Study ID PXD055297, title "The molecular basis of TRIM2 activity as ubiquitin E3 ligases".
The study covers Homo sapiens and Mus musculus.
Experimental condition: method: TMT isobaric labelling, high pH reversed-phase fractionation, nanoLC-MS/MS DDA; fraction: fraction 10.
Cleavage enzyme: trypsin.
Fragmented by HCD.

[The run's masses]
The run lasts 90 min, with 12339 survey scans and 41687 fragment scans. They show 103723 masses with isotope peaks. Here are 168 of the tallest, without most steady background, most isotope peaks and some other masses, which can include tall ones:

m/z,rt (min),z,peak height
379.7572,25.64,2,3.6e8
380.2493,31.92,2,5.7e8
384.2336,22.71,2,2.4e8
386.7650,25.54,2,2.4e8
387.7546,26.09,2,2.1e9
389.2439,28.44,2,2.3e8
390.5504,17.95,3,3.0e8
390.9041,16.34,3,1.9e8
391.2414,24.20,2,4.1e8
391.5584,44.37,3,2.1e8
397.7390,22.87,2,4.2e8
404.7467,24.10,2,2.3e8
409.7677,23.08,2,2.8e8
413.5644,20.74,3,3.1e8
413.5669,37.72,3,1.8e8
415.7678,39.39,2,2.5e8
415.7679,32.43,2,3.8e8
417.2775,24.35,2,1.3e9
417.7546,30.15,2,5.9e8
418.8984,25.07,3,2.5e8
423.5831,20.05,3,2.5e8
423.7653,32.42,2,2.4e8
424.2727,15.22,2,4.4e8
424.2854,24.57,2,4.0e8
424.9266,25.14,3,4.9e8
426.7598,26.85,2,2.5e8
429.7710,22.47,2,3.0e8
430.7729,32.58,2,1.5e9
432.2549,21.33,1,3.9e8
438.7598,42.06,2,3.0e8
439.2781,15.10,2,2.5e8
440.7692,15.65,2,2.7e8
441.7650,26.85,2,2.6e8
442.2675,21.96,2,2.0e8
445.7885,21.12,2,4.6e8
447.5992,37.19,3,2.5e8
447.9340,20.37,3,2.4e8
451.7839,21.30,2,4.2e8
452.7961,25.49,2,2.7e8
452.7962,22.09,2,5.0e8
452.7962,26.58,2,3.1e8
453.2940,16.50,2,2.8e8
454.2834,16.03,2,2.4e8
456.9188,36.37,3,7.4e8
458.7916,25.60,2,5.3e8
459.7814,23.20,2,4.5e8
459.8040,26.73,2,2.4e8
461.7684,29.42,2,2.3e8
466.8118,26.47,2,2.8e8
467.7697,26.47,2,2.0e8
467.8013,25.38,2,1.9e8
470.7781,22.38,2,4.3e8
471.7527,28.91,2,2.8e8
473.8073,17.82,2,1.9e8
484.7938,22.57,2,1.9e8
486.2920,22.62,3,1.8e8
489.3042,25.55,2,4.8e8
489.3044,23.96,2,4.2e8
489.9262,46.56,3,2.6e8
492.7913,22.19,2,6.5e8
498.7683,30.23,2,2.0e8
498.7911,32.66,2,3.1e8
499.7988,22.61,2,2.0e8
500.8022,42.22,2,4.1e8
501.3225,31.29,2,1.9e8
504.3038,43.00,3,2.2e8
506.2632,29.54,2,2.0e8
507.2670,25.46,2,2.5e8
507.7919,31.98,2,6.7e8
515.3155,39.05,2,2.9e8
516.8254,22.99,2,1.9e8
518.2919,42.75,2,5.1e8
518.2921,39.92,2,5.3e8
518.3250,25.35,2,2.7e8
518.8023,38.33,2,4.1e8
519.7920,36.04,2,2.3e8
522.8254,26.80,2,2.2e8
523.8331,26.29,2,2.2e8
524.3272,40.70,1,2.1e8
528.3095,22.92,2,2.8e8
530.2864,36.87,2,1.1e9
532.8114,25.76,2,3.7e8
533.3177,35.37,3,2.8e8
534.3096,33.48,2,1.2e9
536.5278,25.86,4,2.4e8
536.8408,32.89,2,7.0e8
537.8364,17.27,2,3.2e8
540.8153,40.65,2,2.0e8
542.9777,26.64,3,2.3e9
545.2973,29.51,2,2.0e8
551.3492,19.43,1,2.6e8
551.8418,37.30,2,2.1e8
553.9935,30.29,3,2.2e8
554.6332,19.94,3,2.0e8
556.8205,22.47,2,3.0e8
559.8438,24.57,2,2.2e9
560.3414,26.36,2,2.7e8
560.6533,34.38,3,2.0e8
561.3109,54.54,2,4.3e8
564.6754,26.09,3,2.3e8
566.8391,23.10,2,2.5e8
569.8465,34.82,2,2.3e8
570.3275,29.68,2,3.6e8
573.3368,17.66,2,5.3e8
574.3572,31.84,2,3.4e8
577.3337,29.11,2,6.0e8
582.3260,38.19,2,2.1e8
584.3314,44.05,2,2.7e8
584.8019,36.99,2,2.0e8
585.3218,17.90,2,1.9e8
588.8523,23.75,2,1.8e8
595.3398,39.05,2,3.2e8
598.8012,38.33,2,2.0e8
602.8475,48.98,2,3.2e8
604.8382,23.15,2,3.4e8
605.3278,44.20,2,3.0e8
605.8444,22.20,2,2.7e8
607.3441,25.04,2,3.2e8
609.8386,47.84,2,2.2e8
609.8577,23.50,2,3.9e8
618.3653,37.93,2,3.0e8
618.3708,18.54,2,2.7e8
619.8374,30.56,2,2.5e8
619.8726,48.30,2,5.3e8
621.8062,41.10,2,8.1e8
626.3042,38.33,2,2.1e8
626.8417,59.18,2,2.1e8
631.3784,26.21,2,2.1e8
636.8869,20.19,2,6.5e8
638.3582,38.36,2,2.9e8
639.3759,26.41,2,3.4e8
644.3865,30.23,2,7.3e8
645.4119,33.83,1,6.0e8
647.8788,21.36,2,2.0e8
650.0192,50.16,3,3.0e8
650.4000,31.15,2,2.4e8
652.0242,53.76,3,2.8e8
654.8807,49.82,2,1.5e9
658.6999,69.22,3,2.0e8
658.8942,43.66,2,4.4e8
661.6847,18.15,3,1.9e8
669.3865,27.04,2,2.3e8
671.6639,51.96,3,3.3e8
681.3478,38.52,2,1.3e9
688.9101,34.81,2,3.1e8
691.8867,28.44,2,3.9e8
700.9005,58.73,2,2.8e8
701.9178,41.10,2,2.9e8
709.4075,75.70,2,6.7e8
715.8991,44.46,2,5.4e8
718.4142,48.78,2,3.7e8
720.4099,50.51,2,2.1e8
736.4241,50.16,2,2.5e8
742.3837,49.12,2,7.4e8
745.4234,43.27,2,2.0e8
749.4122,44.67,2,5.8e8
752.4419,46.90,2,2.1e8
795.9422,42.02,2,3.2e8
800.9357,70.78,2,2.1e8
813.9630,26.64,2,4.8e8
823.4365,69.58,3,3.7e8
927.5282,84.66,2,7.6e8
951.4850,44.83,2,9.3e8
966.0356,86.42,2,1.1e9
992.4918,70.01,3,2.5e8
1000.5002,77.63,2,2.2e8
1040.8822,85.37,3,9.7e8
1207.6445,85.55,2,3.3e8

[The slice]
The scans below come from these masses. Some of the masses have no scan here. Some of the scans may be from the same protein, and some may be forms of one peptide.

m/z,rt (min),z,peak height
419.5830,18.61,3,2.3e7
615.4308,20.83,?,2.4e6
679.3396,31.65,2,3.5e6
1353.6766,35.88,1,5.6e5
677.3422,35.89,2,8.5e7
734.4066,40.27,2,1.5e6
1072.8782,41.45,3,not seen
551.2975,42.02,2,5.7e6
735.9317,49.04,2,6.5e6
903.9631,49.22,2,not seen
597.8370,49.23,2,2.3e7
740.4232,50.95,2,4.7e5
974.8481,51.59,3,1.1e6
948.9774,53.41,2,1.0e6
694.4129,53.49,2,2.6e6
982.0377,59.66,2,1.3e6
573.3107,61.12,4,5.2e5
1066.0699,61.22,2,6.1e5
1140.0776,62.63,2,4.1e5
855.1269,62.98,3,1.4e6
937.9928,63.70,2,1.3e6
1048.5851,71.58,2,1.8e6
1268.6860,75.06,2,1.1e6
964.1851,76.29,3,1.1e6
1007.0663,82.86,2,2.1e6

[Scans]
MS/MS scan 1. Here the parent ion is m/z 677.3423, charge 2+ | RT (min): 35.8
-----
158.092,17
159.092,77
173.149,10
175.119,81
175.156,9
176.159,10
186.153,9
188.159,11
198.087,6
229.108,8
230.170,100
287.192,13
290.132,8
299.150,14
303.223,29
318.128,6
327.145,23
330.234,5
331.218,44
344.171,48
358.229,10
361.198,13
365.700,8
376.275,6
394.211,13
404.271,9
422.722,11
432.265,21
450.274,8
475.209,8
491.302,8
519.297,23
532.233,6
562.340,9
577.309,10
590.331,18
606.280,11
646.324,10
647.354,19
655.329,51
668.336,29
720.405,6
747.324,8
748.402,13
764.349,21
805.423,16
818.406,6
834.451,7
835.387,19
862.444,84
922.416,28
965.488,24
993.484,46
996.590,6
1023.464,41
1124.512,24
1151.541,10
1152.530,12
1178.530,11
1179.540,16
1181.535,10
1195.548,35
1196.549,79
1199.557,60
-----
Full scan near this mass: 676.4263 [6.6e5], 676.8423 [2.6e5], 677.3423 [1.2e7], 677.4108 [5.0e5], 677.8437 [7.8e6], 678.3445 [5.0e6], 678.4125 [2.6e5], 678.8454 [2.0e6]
Assignment: (tmt)-TTSAGTGGMWR
P(correct): 0.99
Peak identities:
mz,ion
158.09,y1-NH3
159.09,immonium W
175.12,y1
230.17,cleaved tag
290.13,MW-CO internal
303.22,a1
318.13,MW internal
331.22,b1
344.17,y2-NH3
361.20,y2
404.27,a2
432.27,b2
475.21,y3-NH3
491.30,a3
519.30,b3
532.23,y4-NH3
562.34,a4
590.33,b4
606.28,y5
647.35,b5
668.34,prec-H2O++
720.41,a6
747.32,y7-NH3
748.40,b6
764.35,y7
805.42,b7
834.45,a8
835.39,y8
862.44,b8
922.42,y9
965.49,a9
993.48,b9
1023.46,y10

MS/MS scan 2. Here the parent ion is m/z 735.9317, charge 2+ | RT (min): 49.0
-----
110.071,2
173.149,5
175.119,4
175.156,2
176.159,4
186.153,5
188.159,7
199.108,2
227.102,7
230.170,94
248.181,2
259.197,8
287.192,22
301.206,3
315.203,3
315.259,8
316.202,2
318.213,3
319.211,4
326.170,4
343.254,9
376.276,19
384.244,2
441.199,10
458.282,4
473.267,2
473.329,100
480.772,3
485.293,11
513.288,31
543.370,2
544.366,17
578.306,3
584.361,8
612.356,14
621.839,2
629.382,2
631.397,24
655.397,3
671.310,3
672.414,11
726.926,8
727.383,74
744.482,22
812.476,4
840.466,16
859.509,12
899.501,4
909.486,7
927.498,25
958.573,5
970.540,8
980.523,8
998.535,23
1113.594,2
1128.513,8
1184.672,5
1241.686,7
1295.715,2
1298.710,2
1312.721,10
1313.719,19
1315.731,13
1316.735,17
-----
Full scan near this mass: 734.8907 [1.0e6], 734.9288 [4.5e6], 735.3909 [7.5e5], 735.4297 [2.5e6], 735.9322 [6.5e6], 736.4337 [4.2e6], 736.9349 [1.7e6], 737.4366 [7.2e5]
Assignment: (tmt)-GPEVDISAPK(tmt)
P(correct): 0.99
Peak identities:
mz,ion
199.11,PE-CO internal
227.10,PE internal
230.17,cleaved tag
259.20,a1
287.19,b1
326.17,PEV internal
376.28,y1
384.24,b2
441.20,PEVD internal
473.33,y2
485.29,a3
513.29,b3
544.37,y3
584.36,a4
612.36,b4
631.40,y4
726.93,prec-H2O++
727.38,b5
744.48,y5
812.48,a6
840.47,b6
859.51,y6
899.50,a7
909.49,b7-H2O
927.50,b7
958.57,y7
970.54,a8
980.52,b8-H2O
998.54,b8
1184.67,y9

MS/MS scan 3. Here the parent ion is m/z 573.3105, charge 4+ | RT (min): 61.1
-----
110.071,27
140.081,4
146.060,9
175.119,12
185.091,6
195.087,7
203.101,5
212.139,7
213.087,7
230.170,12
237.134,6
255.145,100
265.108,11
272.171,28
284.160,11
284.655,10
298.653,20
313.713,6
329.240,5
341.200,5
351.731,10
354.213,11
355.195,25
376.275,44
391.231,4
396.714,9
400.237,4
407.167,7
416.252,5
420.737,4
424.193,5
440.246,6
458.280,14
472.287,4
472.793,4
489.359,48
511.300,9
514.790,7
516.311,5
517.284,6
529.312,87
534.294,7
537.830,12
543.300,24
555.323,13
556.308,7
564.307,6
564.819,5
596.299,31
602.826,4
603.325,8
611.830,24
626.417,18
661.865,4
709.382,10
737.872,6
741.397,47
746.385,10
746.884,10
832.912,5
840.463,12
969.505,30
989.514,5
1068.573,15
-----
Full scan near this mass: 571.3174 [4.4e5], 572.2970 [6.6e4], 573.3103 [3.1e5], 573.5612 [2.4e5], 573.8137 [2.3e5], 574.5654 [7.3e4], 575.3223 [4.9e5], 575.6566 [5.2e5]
Assignment: (tmt)-VEAPDVEVHGPDW(kyn)HLK(tmt)
P(correct): 0.90
Peak identities:
mz,ion
110.07,immonium H
185.09,PD-CO internal
195.09,HG internal
213.09,PD internal
230.17,cleaved tag
237.13,VH internal
313.71,y3++
329.24,b1
376.28,y1
400.24,y4-NH3++
407.17,HGPD internal
458.28,b2
489.36,y2
511.30,b3-H2O
514.79,y6++
517.28,y11+++
529.31,b3
534.29,y7-H2O++
543.30,y7++
602.83,y8-H2O++
603.33,b9++
611.83,y8++
626.42,y3
737.87,b12++
741.40,b5
832.91,b13++
840.46,b6
969.51,b7
1068.57,b8

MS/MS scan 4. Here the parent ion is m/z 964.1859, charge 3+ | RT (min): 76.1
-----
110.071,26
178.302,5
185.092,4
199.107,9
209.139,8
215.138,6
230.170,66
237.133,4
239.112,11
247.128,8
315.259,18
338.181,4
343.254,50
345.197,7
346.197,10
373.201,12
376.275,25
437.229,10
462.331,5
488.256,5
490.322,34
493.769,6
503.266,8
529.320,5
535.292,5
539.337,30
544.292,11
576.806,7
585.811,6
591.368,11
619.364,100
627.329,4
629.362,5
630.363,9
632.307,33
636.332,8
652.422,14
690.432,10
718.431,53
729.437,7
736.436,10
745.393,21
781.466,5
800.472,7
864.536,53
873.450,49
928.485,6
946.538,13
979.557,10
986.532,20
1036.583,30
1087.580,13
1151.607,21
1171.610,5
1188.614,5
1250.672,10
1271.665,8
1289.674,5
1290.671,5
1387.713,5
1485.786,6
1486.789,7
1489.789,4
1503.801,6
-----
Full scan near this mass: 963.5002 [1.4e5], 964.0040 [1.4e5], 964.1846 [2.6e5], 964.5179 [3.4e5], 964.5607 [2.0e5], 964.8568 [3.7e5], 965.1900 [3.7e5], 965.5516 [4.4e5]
Assignment: (tmt)-SGEELQLTTTITHVDGPTEIYK(tmt)
P(correct): 0.99
Peak identities:
mz,ion
110.07,immonium H
230.17,cleaved tag
338.18,THV internal
376.28,y1
503.27,b3
539.34,y2
632.31,b4
652.42,y3
745.39,b5
781.47,y4
873.45,b6
979.56,y6
986.53,b7
1036.58,y7
1087.58,b8
1151.61,y8
1171.61,b9-NH3
1188.61,b9
1250.67,y9
1271.67,b10-H2O
1289.67,b10
1290.67,b10 M+1
1485.79,b12-H2O
1486.79,b12-NH3
1503.80,b12

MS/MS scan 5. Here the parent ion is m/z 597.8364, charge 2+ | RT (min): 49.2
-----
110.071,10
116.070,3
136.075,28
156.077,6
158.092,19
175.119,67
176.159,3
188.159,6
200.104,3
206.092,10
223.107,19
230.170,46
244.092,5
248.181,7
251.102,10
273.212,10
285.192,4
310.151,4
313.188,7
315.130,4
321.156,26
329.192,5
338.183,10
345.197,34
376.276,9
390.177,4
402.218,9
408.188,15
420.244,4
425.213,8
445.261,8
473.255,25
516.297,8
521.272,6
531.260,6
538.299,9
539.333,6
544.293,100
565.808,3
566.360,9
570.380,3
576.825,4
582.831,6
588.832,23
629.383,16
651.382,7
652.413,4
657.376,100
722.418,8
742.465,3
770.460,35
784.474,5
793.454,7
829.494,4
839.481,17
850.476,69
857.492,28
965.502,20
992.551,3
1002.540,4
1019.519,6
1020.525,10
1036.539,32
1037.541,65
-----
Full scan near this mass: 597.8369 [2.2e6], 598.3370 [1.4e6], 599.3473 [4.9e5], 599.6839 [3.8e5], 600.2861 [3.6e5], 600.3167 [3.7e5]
Assignment: (tmt)-DGAAILSYR
P(correct): 0.99
Peak identities:
mz,ion
136.08,immonium Y
158.09,y1-NH3
175.12,y1
200.10,GAA internal
223.11,SY-CO internal
230.17,cleaved tag
251.10,SY internal
313.19,GAAI internal
321.16,y2-NH3
338.18,y2
345.20,b1
402.22,b2
408.19,y3-NH3
425.21,y3
445.26,a3
473.26,b3
516.30,a4
521.27,y4-NH3
538.30,y4
544.29,b4
588.83,prec-H2O++
629.38,a5
651.38,y5
657.38,b5
722.42,y6
742.47,a6
770.46,b6
793.45,y7
829.49,a7
839.48,b7-H2O
850.48,y8
857.49,b7
1002.54,b8-H2O

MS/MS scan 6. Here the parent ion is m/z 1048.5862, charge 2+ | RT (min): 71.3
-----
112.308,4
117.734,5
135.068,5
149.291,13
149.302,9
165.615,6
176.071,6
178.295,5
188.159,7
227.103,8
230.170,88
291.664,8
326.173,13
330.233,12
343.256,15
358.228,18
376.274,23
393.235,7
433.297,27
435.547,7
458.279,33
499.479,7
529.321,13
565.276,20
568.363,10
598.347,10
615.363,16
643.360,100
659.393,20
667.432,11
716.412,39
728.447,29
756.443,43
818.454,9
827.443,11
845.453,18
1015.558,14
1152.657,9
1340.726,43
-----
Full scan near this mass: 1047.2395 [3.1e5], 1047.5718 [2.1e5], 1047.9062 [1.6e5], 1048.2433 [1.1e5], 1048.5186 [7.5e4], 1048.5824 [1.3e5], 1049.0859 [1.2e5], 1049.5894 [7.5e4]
Assignment: (tmt)-LDANIPEVAVEGPEGK(tmt)
P(correct): 0.99
Peak identities:
mz,ion
227.10,PE internal
230.17,cleaved tag
326.17,PEV internal
343.26,b1
376.27,y1
433.30,y2
458.28,b2
529.32,b3
615.36,a4
643.36,b4
659.39,y4
716.41,y5
728.45,a5
756.44,b5
827.44,y6-H2O
845.45,y6
1015.56,y8
1152.66,b9
1340.73,y11

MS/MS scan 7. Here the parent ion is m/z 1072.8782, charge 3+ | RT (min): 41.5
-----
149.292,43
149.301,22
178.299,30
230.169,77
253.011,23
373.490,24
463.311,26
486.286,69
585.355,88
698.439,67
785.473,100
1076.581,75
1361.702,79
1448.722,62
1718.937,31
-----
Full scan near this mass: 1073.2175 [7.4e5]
Assignment: none found

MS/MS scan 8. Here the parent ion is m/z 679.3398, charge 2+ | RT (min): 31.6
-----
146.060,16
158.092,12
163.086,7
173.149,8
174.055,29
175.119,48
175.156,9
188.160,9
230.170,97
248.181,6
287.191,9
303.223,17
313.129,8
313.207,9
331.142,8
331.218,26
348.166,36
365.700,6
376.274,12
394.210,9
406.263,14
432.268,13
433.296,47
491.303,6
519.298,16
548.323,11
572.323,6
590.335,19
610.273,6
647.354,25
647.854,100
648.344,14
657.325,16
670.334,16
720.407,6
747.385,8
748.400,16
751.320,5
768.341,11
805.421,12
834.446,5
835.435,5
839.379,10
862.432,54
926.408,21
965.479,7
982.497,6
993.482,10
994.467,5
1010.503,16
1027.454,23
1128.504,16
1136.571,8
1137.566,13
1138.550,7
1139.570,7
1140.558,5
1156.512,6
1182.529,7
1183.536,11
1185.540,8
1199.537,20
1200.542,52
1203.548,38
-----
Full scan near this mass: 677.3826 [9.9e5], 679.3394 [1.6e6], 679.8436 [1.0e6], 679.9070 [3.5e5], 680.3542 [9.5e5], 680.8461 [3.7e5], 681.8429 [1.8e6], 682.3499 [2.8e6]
Against scan 1, this peptide measures about 3.99 Da heavier. Recurring here: that scan's b3, b4, b5, b6, b7, b8, b9 and y1. Shifted by that mass: scan 1's y5 to 610.27, y7 to 768.34, y8 to 839.38, y9 to 926.41, y10 to 1027.45.
Assignment: (tmt)-TTSAGTGGMW(kyn)R
P(correct): 0.90
Peak identities:
mz,ion
158.09,y1-NH3
175.12,y1
230.17,cleaved tag
303.22,a1
331.22,b1
348.17,y2-NH3
432.27,b2
491.30,a3
519.30,b3
572.32,b4-H2O
590.34,b4
610.27,y5
647.35,b5
670.33,prec-H2O++
720.41,a6
748.40,b6
751.32,y7-NH3
768.34,y7
805.42,b7
834.45,a8
839.38,y8
862.43,b8
926.41,y9
993.48,b9
1027.45,y10

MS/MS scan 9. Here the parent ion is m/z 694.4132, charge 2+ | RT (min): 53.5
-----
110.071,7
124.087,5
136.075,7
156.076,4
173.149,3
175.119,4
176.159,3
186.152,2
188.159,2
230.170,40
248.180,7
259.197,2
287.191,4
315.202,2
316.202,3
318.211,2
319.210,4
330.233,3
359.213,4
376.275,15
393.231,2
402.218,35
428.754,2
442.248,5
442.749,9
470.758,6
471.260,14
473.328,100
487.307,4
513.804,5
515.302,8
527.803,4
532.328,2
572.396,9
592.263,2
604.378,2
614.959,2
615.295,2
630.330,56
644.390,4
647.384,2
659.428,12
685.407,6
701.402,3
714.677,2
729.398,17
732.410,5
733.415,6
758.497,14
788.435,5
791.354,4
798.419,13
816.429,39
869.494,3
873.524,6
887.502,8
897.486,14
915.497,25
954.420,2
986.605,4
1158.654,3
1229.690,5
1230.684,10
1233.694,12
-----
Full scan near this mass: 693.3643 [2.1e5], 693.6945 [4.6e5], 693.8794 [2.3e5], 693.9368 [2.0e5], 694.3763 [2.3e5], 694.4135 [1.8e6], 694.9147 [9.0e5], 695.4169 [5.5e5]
Assignment: (tmt)-GDIDVSVPK(tmt)
P(correct): 0.99
Peak identities:
mz,ion
230.17,cleaved tag
259.20,a1
287.19,b1
376.28,y1
402.22,b2
428.75,y6-NH3++
473.33,y2
487.31,a3
515.30,b3
572.40,y3
630.33,b4
659.43,y4
685.41,prec-H2O++
701.40,a5
729.40,b5
758.50,y5
788.44,a6
798.42,b6-H2O
816.43,b6
873.52,y6
887.50,a7
897.49,b7-H2O
915.50,b7
986.61,y7

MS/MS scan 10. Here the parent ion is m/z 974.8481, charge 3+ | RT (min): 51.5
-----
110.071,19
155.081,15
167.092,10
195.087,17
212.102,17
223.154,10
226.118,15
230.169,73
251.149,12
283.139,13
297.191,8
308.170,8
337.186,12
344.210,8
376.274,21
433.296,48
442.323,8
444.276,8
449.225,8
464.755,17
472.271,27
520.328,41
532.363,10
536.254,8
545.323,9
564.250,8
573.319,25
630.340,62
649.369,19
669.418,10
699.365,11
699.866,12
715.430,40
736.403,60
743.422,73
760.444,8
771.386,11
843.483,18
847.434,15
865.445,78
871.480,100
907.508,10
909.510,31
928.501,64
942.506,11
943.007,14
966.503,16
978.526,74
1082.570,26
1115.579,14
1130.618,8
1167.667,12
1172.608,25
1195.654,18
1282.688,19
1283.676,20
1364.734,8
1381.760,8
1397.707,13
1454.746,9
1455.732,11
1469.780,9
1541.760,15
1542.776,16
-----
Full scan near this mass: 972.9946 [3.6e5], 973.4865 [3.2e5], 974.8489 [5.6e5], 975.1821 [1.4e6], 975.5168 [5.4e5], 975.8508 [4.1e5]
Assignment: (tmt)-GGQTGLQGPGLSVSGPQGHLESESGK(tmt)
P(correct): 0.99
Peak identities:
mz,ion
110.07,immonium H
155.08,GP internal
167.09,GH-CO internal
195.09,GH internal
212.10,GPG internal
223.15,HL-CO internal
226.12,PQ internal
230.17,cleaved tag
251.15,HL internal
283.14,QGP internal
308.17,GHL internal
344.21,b2
376.27,y1
433.30,y2
444.28,a3
472.27,b3
520.33,y3
545.32,a4
573.32,b4
630.34,b5
649.37,y4
699.37,y11++
699.87,y11++ M+1
715.43,a6
736.40,y5
743.42,b6
771.39,y13++
843.48,a7
847.43,y6-H2O
865.45,y6
871.48,b7
928.50,b8
978.53,y7
1082.57,b10
1115.58,y8
1167.67,a11
1172.61,y9
1195.65,b11
1282.69,b12
1364.73,b13-NH3
1381.76,b13
1397.71,y11
1454.75,y12
1541.76,y13
1542.78,y13 M+1

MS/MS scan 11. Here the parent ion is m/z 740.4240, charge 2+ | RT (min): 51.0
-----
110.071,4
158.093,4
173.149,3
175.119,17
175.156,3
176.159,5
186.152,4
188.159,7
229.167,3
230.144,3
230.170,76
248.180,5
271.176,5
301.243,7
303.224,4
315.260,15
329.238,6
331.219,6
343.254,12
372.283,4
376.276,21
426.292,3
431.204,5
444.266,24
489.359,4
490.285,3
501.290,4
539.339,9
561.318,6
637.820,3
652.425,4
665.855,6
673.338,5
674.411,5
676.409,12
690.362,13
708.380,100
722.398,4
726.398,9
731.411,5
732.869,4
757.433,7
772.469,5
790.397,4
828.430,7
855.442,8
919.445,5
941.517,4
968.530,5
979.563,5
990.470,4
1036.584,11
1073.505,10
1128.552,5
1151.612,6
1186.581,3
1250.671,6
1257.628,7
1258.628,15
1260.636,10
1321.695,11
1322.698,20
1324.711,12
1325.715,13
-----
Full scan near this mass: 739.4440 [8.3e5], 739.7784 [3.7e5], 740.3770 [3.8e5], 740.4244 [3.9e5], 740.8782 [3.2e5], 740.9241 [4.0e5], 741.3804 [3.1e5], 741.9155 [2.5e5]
Against scan 4, the neutral mass is about 1410.70 Da lighter. Recurring here: that scan's y1, y2, y3, y6, y7 and y8.
Assignment: (tmt)-VDGPTEIYK(tmt)
P(correct): 0.99
Peak identities:
mz,ion
230.17,cleaved tag
301.24,a1
329.24,b1
376.28,y1
444.27,b2
490.29,y6++
501.29,b3
539.34,y2
652.43,y3
731.41,prec-H2O++
828.43,b6
941.52,b7
979.56,y6
1036.58,y7
1151.61,y8

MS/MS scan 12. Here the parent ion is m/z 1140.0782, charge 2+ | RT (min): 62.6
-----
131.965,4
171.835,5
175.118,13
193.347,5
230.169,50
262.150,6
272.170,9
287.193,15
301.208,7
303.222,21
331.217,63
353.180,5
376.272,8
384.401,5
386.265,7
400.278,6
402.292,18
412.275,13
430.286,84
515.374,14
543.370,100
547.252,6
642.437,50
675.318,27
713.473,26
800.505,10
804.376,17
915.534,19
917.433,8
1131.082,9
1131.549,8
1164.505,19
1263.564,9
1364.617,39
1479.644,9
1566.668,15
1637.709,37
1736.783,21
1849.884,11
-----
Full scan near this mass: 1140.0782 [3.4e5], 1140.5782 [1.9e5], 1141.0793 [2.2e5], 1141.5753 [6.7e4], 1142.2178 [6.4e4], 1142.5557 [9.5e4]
Assignment: (tmt)-TVLVASDTVSC(cam)LEQGNNSR
P(correct): 0.99
Peak identities:
mz,ion
175.12,y1
230.17,cleaved tag
262.15,y2
303.22,a1
331.22,b1
402.29,a2
412.28,b2-H2O
430.29,b2
515.37,a3
543.37,b3
547.25,y5
642.44,b4
675.32,y6
713.47,b5
800.51,b6
915.53,b7
917.43,y8
1131.08,prec-H2O++
1164.51,y10
1263.56,y11
1364.62,y12
1479.64,y13
1566.67,y14
1637.71,y15
1736.78,y16

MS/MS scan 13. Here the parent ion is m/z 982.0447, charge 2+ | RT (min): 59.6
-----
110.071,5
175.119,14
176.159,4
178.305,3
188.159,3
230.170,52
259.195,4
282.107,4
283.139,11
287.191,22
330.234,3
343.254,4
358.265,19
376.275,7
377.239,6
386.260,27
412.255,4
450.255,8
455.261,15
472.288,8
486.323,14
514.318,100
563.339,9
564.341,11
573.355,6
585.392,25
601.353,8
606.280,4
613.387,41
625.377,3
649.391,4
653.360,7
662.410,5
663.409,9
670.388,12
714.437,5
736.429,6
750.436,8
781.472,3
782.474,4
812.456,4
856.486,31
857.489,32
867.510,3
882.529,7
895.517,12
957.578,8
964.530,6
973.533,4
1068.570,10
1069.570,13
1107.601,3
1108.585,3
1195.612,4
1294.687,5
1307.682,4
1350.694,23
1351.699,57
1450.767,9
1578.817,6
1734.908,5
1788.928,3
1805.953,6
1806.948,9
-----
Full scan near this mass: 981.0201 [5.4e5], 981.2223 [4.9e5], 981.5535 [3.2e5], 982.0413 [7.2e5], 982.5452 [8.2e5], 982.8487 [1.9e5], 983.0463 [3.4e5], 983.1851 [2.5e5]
Assignment: (tmt)-GVQVPANPDSVPTPSLR
P(correct): 0.99
Peak identities:
mz,ion
175.12,y1
230.17,cleaved tag
259.20,a1
283.14,PAN internal
287.19,b1
358.27,a2
386.26,b2
455.26,y4-NH3
472.29,y4
486.32,a3
514.32,b3
585.39,a4
613.39,b4
653.36,y6-NH3
670.39,y6
781.47,b6
856.49,y8
857.49,y8 M+1
895.52,b7
973.53,prec-NH3++
1068.57,y10
1107.60,b9
1350.69,y13

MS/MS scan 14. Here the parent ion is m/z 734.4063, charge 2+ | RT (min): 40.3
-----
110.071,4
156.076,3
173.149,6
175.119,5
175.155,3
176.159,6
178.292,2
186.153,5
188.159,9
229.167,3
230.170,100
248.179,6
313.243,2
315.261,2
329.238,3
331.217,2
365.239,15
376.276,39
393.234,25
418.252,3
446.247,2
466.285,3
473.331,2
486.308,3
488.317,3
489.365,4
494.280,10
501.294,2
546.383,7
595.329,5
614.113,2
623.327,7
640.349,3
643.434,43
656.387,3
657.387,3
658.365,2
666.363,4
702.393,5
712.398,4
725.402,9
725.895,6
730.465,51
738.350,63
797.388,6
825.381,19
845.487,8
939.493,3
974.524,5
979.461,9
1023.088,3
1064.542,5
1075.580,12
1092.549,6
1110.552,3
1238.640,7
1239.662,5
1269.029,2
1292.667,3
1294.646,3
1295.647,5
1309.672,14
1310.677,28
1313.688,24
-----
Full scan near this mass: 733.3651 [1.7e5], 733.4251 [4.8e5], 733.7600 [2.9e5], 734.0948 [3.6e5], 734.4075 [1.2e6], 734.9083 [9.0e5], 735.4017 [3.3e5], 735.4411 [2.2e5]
Assignment: (tmt)-YTEDSPGLK(tmt)
P(correct): 0.99
Peak identities:
mz,ion
230.17,cleaved tag
365.24,a1
376.28,y1
393.23,b1
466.29,a2
489.37,y2
494.28,b2
546.38,y3
595.33,a3
623.33,b3
643.43,y4
725.40,prec-H2O++
725.90,prec-NH3++
730.47,y5
738.35,b4
797.39,a5
825.38,b5
845.49,y6
974.52,y7
979.46,b7
1064.54,a8
1075.58,y8
1092.55,b8

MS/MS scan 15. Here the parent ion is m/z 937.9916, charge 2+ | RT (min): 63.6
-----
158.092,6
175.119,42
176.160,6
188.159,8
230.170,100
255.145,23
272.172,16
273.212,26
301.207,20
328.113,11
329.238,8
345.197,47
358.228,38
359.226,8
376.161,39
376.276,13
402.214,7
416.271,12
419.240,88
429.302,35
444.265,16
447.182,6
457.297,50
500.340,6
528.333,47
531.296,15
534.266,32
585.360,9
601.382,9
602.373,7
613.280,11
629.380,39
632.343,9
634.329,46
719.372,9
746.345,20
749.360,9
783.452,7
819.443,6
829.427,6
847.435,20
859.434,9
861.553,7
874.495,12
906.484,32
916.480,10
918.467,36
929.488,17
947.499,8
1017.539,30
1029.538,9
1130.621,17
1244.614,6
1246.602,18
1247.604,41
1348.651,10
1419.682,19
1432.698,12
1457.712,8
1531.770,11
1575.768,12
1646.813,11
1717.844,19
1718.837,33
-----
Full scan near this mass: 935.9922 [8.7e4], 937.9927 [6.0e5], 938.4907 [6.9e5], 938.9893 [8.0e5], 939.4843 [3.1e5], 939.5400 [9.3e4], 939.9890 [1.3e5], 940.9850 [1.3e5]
Assignment: (tmt)-AGVATPGLTEDQLW(diox)R
P(correct): 0.90
Peak identities:
mz,ion
158.09,y1-NH3
175.12,y1
230.17,cleaved tag
273.21,a1
301.21,b1
358.23,b2
376.16,y2-NH3
429.30,a3
457.30,b3
500.34,a4
528.33,b4
601.38,a5
613.28,PGLTED internal
629.38,b5
634.33,y4
749.36,y5
783.45,b7
1246.60,y10

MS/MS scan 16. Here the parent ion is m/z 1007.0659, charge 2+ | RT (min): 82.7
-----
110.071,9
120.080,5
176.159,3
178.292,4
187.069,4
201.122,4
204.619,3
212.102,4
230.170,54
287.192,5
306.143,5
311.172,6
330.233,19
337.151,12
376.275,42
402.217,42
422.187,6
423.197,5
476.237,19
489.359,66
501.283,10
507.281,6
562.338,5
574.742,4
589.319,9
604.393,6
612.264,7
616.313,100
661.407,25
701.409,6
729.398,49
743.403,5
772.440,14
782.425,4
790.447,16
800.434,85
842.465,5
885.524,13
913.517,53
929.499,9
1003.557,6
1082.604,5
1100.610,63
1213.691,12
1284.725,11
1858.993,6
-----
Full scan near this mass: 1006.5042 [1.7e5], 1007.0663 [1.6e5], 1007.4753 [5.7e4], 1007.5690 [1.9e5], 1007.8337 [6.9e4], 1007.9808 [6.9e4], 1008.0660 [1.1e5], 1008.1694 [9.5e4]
Assignment: (tmt)-GDVDLALPNVEGDLK(tmt)
P(correct): 0.99
Peak identities:
mz,ion
187.07,EG internal
212.10,PN internal
230.17,cleaved tag
287.19,b1
311.17,PNV internal
376.28,y1
402.22,b2
489.36,y2
501.28,b3
604.39,y3
612.26,PNVEGD internal
616.31,b4
661.41,y4
729.40,b5
772.44,y5-H2O
782.43,b6-H2O
790.45,y5
800.43,b6
885.52,a7
913.52,b7
1003.56,y7
1082.60,y8-H2O
1100.61,y8
1213.69,y9
1284.73,y10

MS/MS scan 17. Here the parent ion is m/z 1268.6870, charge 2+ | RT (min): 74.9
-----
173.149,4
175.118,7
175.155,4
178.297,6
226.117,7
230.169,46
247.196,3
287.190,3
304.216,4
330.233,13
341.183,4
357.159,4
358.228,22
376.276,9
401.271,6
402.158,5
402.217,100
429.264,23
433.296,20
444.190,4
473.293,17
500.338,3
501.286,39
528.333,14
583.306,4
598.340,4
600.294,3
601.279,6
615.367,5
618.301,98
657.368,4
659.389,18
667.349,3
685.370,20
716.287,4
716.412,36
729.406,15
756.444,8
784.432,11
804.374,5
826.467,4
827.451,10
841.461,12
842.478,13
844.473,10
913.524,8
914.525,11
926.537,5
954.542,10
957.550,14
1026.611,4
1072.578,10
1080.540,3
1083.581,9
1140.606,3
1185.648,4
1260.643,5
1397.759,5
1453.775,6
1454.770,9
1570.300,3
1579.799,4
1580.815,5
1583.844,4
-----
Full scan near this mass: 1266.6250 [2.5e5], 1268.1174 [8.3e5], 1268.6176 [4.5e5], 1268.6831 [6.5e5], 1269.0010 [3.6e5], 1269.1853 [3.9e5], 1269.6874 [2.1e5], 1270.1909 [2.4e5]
Assignment: (tmt)-GDVPSVGLEGPNIDLQGPEGK(tmt)
P(correct): 0.99
Peak identities:
mz,ion
230.17,cleaved tag
287.19,b1
341.18,PSVG internal
376.28,y1
402.22,b2
433.30,y2
473.29,a3
501.29,b3
583.31,PSVGLE internal
598.34,b4
659.39,y4
667.35,b5-H2O
685.37,b5
716.41,y5
756.44,a6
784.43,b6
826.47,y6-H2O
827.45,y6-NH3
841.46,b7
844.47,y6
954.54,b8
957.55,y7
1072.58,y8
1083.58,b9
1140.61,b10
1185.65,y9
1453.78,y12
1454.77,y12 M+1
1579.80,b14
1580.82,b14 M+1

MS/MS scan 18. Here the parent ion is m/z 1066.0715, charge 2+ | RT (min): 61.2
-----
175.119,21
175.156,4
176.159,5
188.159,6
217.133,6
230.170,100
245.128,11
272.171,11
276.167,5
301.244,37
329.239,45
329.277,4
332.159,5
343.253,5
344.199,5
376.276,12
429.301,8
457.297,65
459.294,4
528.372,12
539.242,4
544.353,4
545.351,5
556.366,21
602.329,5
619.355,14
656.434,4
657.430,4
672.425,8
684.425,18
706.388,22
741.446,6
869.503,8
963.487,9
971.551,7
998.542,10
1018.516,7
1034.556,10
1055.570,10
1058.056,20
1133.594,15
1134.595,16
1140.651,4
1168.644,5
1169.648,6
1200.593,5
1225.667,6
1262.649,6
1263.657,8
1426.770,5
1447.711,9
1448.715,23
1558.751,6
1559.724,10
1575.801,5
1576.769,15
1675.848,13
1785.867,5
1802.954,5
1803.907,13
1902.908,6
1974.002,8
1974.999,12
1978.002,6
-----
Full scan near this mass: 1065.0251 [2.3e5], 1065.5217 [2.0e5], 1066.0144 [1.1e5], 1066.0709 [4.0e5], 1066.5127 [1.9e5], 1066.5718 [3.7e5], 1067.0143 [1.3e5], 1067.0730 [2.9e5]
Assignment: (tmt)-VQVQGQEGLGAESPFVTR
P(correct): 0.99
Peak identities:
mz,ion
175.12,y1
217.13,PF-CO internal
230.17,cleaved tag
245.13,PF internal
276.17,y2
301.24,a1
329.24,b1
332.16,SPF internal
344.20,PFV internal
429.30,a2
457.30,b2
528.37,a3
556.37,b3
602.33,y5-NH3
619.36,y5
684.43,b4
706.39,y6
741.45,b5
869.50,b6
963.49,y9
998.54,b7
1055.57,b8
1133.59,y11
1134.60,y11 M+1
1140.65,a9
1168.64,b9
1169.65,b9 M+1
1225.67,b10
1262.65,y12
1263.66,y12 M+1
1447.71,y14
1558.75,y15-NH3
1785.87,y17-NH3

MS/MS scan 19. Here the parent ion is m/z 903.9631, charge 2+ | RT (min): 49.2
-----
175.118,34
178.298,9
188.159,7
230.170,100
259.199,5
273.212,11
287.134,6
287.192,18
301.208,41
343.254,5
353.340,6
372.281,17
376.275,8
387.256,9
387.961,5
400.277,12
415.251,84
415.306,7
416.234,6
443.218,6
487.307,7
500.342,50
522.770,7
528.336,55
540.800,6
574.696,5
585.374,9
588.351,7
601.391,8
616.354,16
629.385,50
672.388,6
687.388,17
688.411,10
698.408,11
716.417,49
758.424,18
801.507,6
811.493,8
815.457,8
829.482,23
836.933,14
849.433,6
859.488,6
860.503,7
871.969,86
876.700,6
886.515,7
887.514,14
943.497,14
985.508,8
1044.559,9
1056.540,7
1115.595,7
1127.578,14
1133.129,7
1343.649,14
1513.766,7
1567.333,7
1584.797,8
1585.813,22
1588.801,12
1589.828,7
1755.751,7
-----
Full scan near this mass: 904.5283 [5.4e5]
Assignment: (tmt)-GLSEAAGQTAQM(ox)LER
P(correct): 0.99
Peak identities:
mz,ion
175.12,y1
230.17,cleaved tag
259.20,a1
287.13,y2-NH3
287.19,b1
372.28,a2
400.28,b2
487.31,b3
616.35,b4
687.39,b5
758.42,b6
815.46,b7
871.97,prec-CH4SO++
943.50,b8
985.51,y9-CH4SO
1044.56,b9
1056.54,y10-CH4SO
1115.60,b10
1127.58,y11-CH4SO
1343.65,y13-CH4SO

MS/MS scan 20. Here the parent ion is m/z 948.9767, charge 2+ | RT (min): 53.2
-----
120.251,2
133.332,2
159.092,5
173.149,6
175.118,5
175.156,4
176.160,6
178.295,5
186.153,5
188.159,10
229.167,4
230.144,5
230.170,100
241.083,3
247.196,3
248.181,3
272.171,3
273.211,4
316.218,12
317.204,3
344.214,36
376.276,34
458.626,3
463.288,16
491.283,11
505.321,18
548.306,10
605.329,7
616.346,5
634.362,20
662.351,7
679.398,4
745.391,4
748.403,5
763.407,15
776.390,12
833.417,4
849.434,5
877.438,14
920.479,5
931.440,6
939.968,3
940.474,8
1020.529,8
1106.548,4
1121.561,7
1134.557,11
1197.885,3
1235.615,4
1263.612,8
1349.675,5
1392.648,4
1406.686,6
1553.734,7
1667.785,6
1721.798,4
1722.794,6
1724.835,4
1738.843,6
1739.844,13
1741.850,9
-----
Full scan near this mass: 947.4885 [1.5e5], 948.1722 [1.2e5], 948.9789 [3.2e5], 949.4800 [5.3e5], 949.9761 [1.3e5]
Assignment: (tmt)-NFGGGNTAWEEEK(tmt)
P(correct): 0.99
Peak identities:
mz,ion
159.09,immonium W
230.17,cleaved tag
316.22,a1
344.21,b1
376.28,y1
463.29,a2
491.28,b2
505.32,y2
548.31,b3
605.33,b4
616.35,y3-H2O
634.36,y3
662.35,b5
745.39,y4-H2O
763.41,y4
776.39,b6
877.44,b7
931.44,b8-NH3
939.97,prec-H2O++
940.47,prec-NH3++
1020.53,y6
1121.56,y7
1134.56,b9
1235.62,y8
1263.61,b10
1349.68,y10
1392.65,b11
1406.69,y11
1553.73,y12

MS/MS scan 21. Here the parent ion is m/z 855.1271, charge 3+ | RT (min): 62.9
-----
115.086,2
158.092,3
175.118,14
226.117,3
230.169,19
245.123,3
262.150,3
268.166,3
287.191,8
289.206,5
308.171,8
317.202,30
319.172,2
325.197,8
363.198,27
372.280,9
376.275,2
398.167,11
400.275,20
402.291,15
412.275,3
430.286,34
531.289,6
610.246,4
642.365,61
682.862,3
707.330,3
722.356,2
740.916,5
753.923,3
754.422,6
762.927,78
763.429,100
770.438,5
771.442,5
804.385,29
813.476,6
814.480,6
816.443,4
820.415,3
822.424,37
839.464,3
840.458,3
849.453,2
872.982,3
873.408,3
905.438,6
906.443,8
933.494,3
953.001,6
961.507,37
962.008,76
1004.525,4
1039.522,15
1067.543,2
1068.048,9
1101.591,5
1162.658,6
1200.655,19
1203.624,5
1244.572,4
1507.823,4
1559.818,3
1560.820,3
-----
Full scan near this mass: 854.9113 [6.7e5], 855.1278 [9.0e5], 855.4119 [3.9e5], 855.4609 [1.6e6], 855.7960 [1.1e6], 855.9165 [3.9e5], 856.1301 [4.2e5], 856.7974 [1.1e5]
Assignment: (tmt)-SIPDPQGDPARPVAILTQDTSR
P(correct): 0.99
Peak identities:
mz,ion
158.09,y1-NH3
175.12,y1
226.12,PQ internal
230.17,cleaved tag
245.12,y2-NH3
262.15,y2
268.17,PVA internal
289.21,a1
317.20,b1
325.20,PAR internal
363.20,y3
398.17,DPQG internal
402.29,a2
412.28,b2-H2O
430.29,b2
610.25,PDPQGD internal
642.37,b4
707.33,y6
753.92,y14-H2O++
762.93,y14++
763.43,y14++ M+1
820.42,y7
849.45,prec-NH3+++
933.49,y8
953.00,y18-NH3++
961.51,y18++
962.01,y18++ M+1
1004.53,y9
1039.52,b8
1067.54,y20++
1200.66,y11
1507.82,y14-NH3

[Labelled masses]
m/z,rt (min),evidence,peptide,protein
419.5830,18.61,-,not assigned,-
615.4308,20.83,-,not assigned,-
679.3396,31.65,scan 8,(tmt)-TTSAGTGGMW(kyn)R,Sec61b
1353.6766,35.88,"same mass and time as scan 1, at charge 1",(tmt)-TTSAGTGGMWR,Sec61b
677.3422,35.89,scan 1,(tmt)-TTSAGTGGMWR,Sec61b
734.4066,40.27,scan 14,(tmt)-YTEDSPGLK(tmt),Sec61b
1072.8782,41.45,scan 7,not assigned,-
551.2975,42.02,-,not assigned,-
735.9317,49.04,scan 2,(tmt)-GPEVDISAPK(tmt),Ahnak
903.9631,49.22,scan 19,(tmt)-GLSEAAGQTAQM(ox)LER,Kif4 (or a close relative)
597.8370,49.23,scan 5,(tmt)-DGAAILSYR,Nup210
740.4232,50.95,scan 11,(tmt)-VDGPTEIYK(tmt),Wls
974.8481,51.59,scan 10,(tmt)-GGQTGLQGPGLSVSGPQGHLESESGK(tmt),Ahnak
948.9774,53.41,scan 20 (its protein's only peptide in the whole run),(tmt)-NFGGGNTAWEEEK(tmt),Creld1 (rests on one peptide)
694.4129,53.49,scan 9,(tmt)-GDIDVSVPK(tmt),Ahnak
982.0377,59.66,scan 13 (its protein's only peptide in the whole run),(tmt)-GVQVPANPDSVPTPSLR,Jade3 (rests on one peptide)
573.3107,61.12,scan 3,(tmt)-VEAPDVEVHGPDW(kyn)HLK(tmt),Ahnak
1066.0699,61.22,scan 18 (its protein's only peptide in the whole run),(tmt)-VQVQGQEGLGAESPFVTR,Robo3 (rests on one peptide)
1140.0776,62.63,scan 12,(tmt)-TVLVASDTVSC(cam)LEQGNNSR,Kif4
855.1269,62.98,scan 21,(tmt)-SIPDPQGDPARPVAILTQDTSR,Nup210
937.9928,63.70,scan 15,(tmt)-AGVATPGLTEDQLW(diox)R,Sfxn3
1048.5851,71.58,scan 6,(tmt)-LDANIPEVAVEGPEGK(tmt),Ahnak
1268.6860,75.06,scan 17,(tmt)-GDVPSVGLEGPNIDLQGPEGK(tmt),Ahnak
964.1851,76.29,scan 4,(tmt)-SGEELQLTTTITHVDGPTEIYK(tmt),Wls
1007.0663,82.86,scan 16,(tmt)-GDVDLALPNVEGDLK(tmt),Ahnak

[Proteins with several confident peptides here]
- Scans 1, 8 and 14: 2 peptides of Protein transport protein Sec61 subunit beta (Sec61b, Q9CQS8). These scans cover residues 47-57 and 59-67 of its 96 residues.
- Scans 2, 3, 6, 9, 10, 16 and 17: 7 peptides of AHNAK nucleoprotein (Ahnak, E9Q616). These scans cover residues 1613-1628, 2312-2320, 2337-2352, 3059-3068, 4253-4267, 4990-5010 and 5403-5428 of its 5656 residues.
- Scans 4 and 11: 2 peptides of Protein wntless homolog (Wls, Q6DID7). These scans cover residues 512-533 of its 541 residues.
- Scans 5 and 21: 2 peptides of Nuclear pore membrane glycoprotein 210 (Nup210, Q9QY81). These scans cover residues 288-309 and 1313-1321 of its 1886 residues.
- Scans 12 and 19: 2 peptides of Chromosome-associated kinesin KIF4 (Kif4, P33174). These scans cover residues 181-199 and 406-420 of its 1231 residues. 1 of the peptides could also come from a close relative.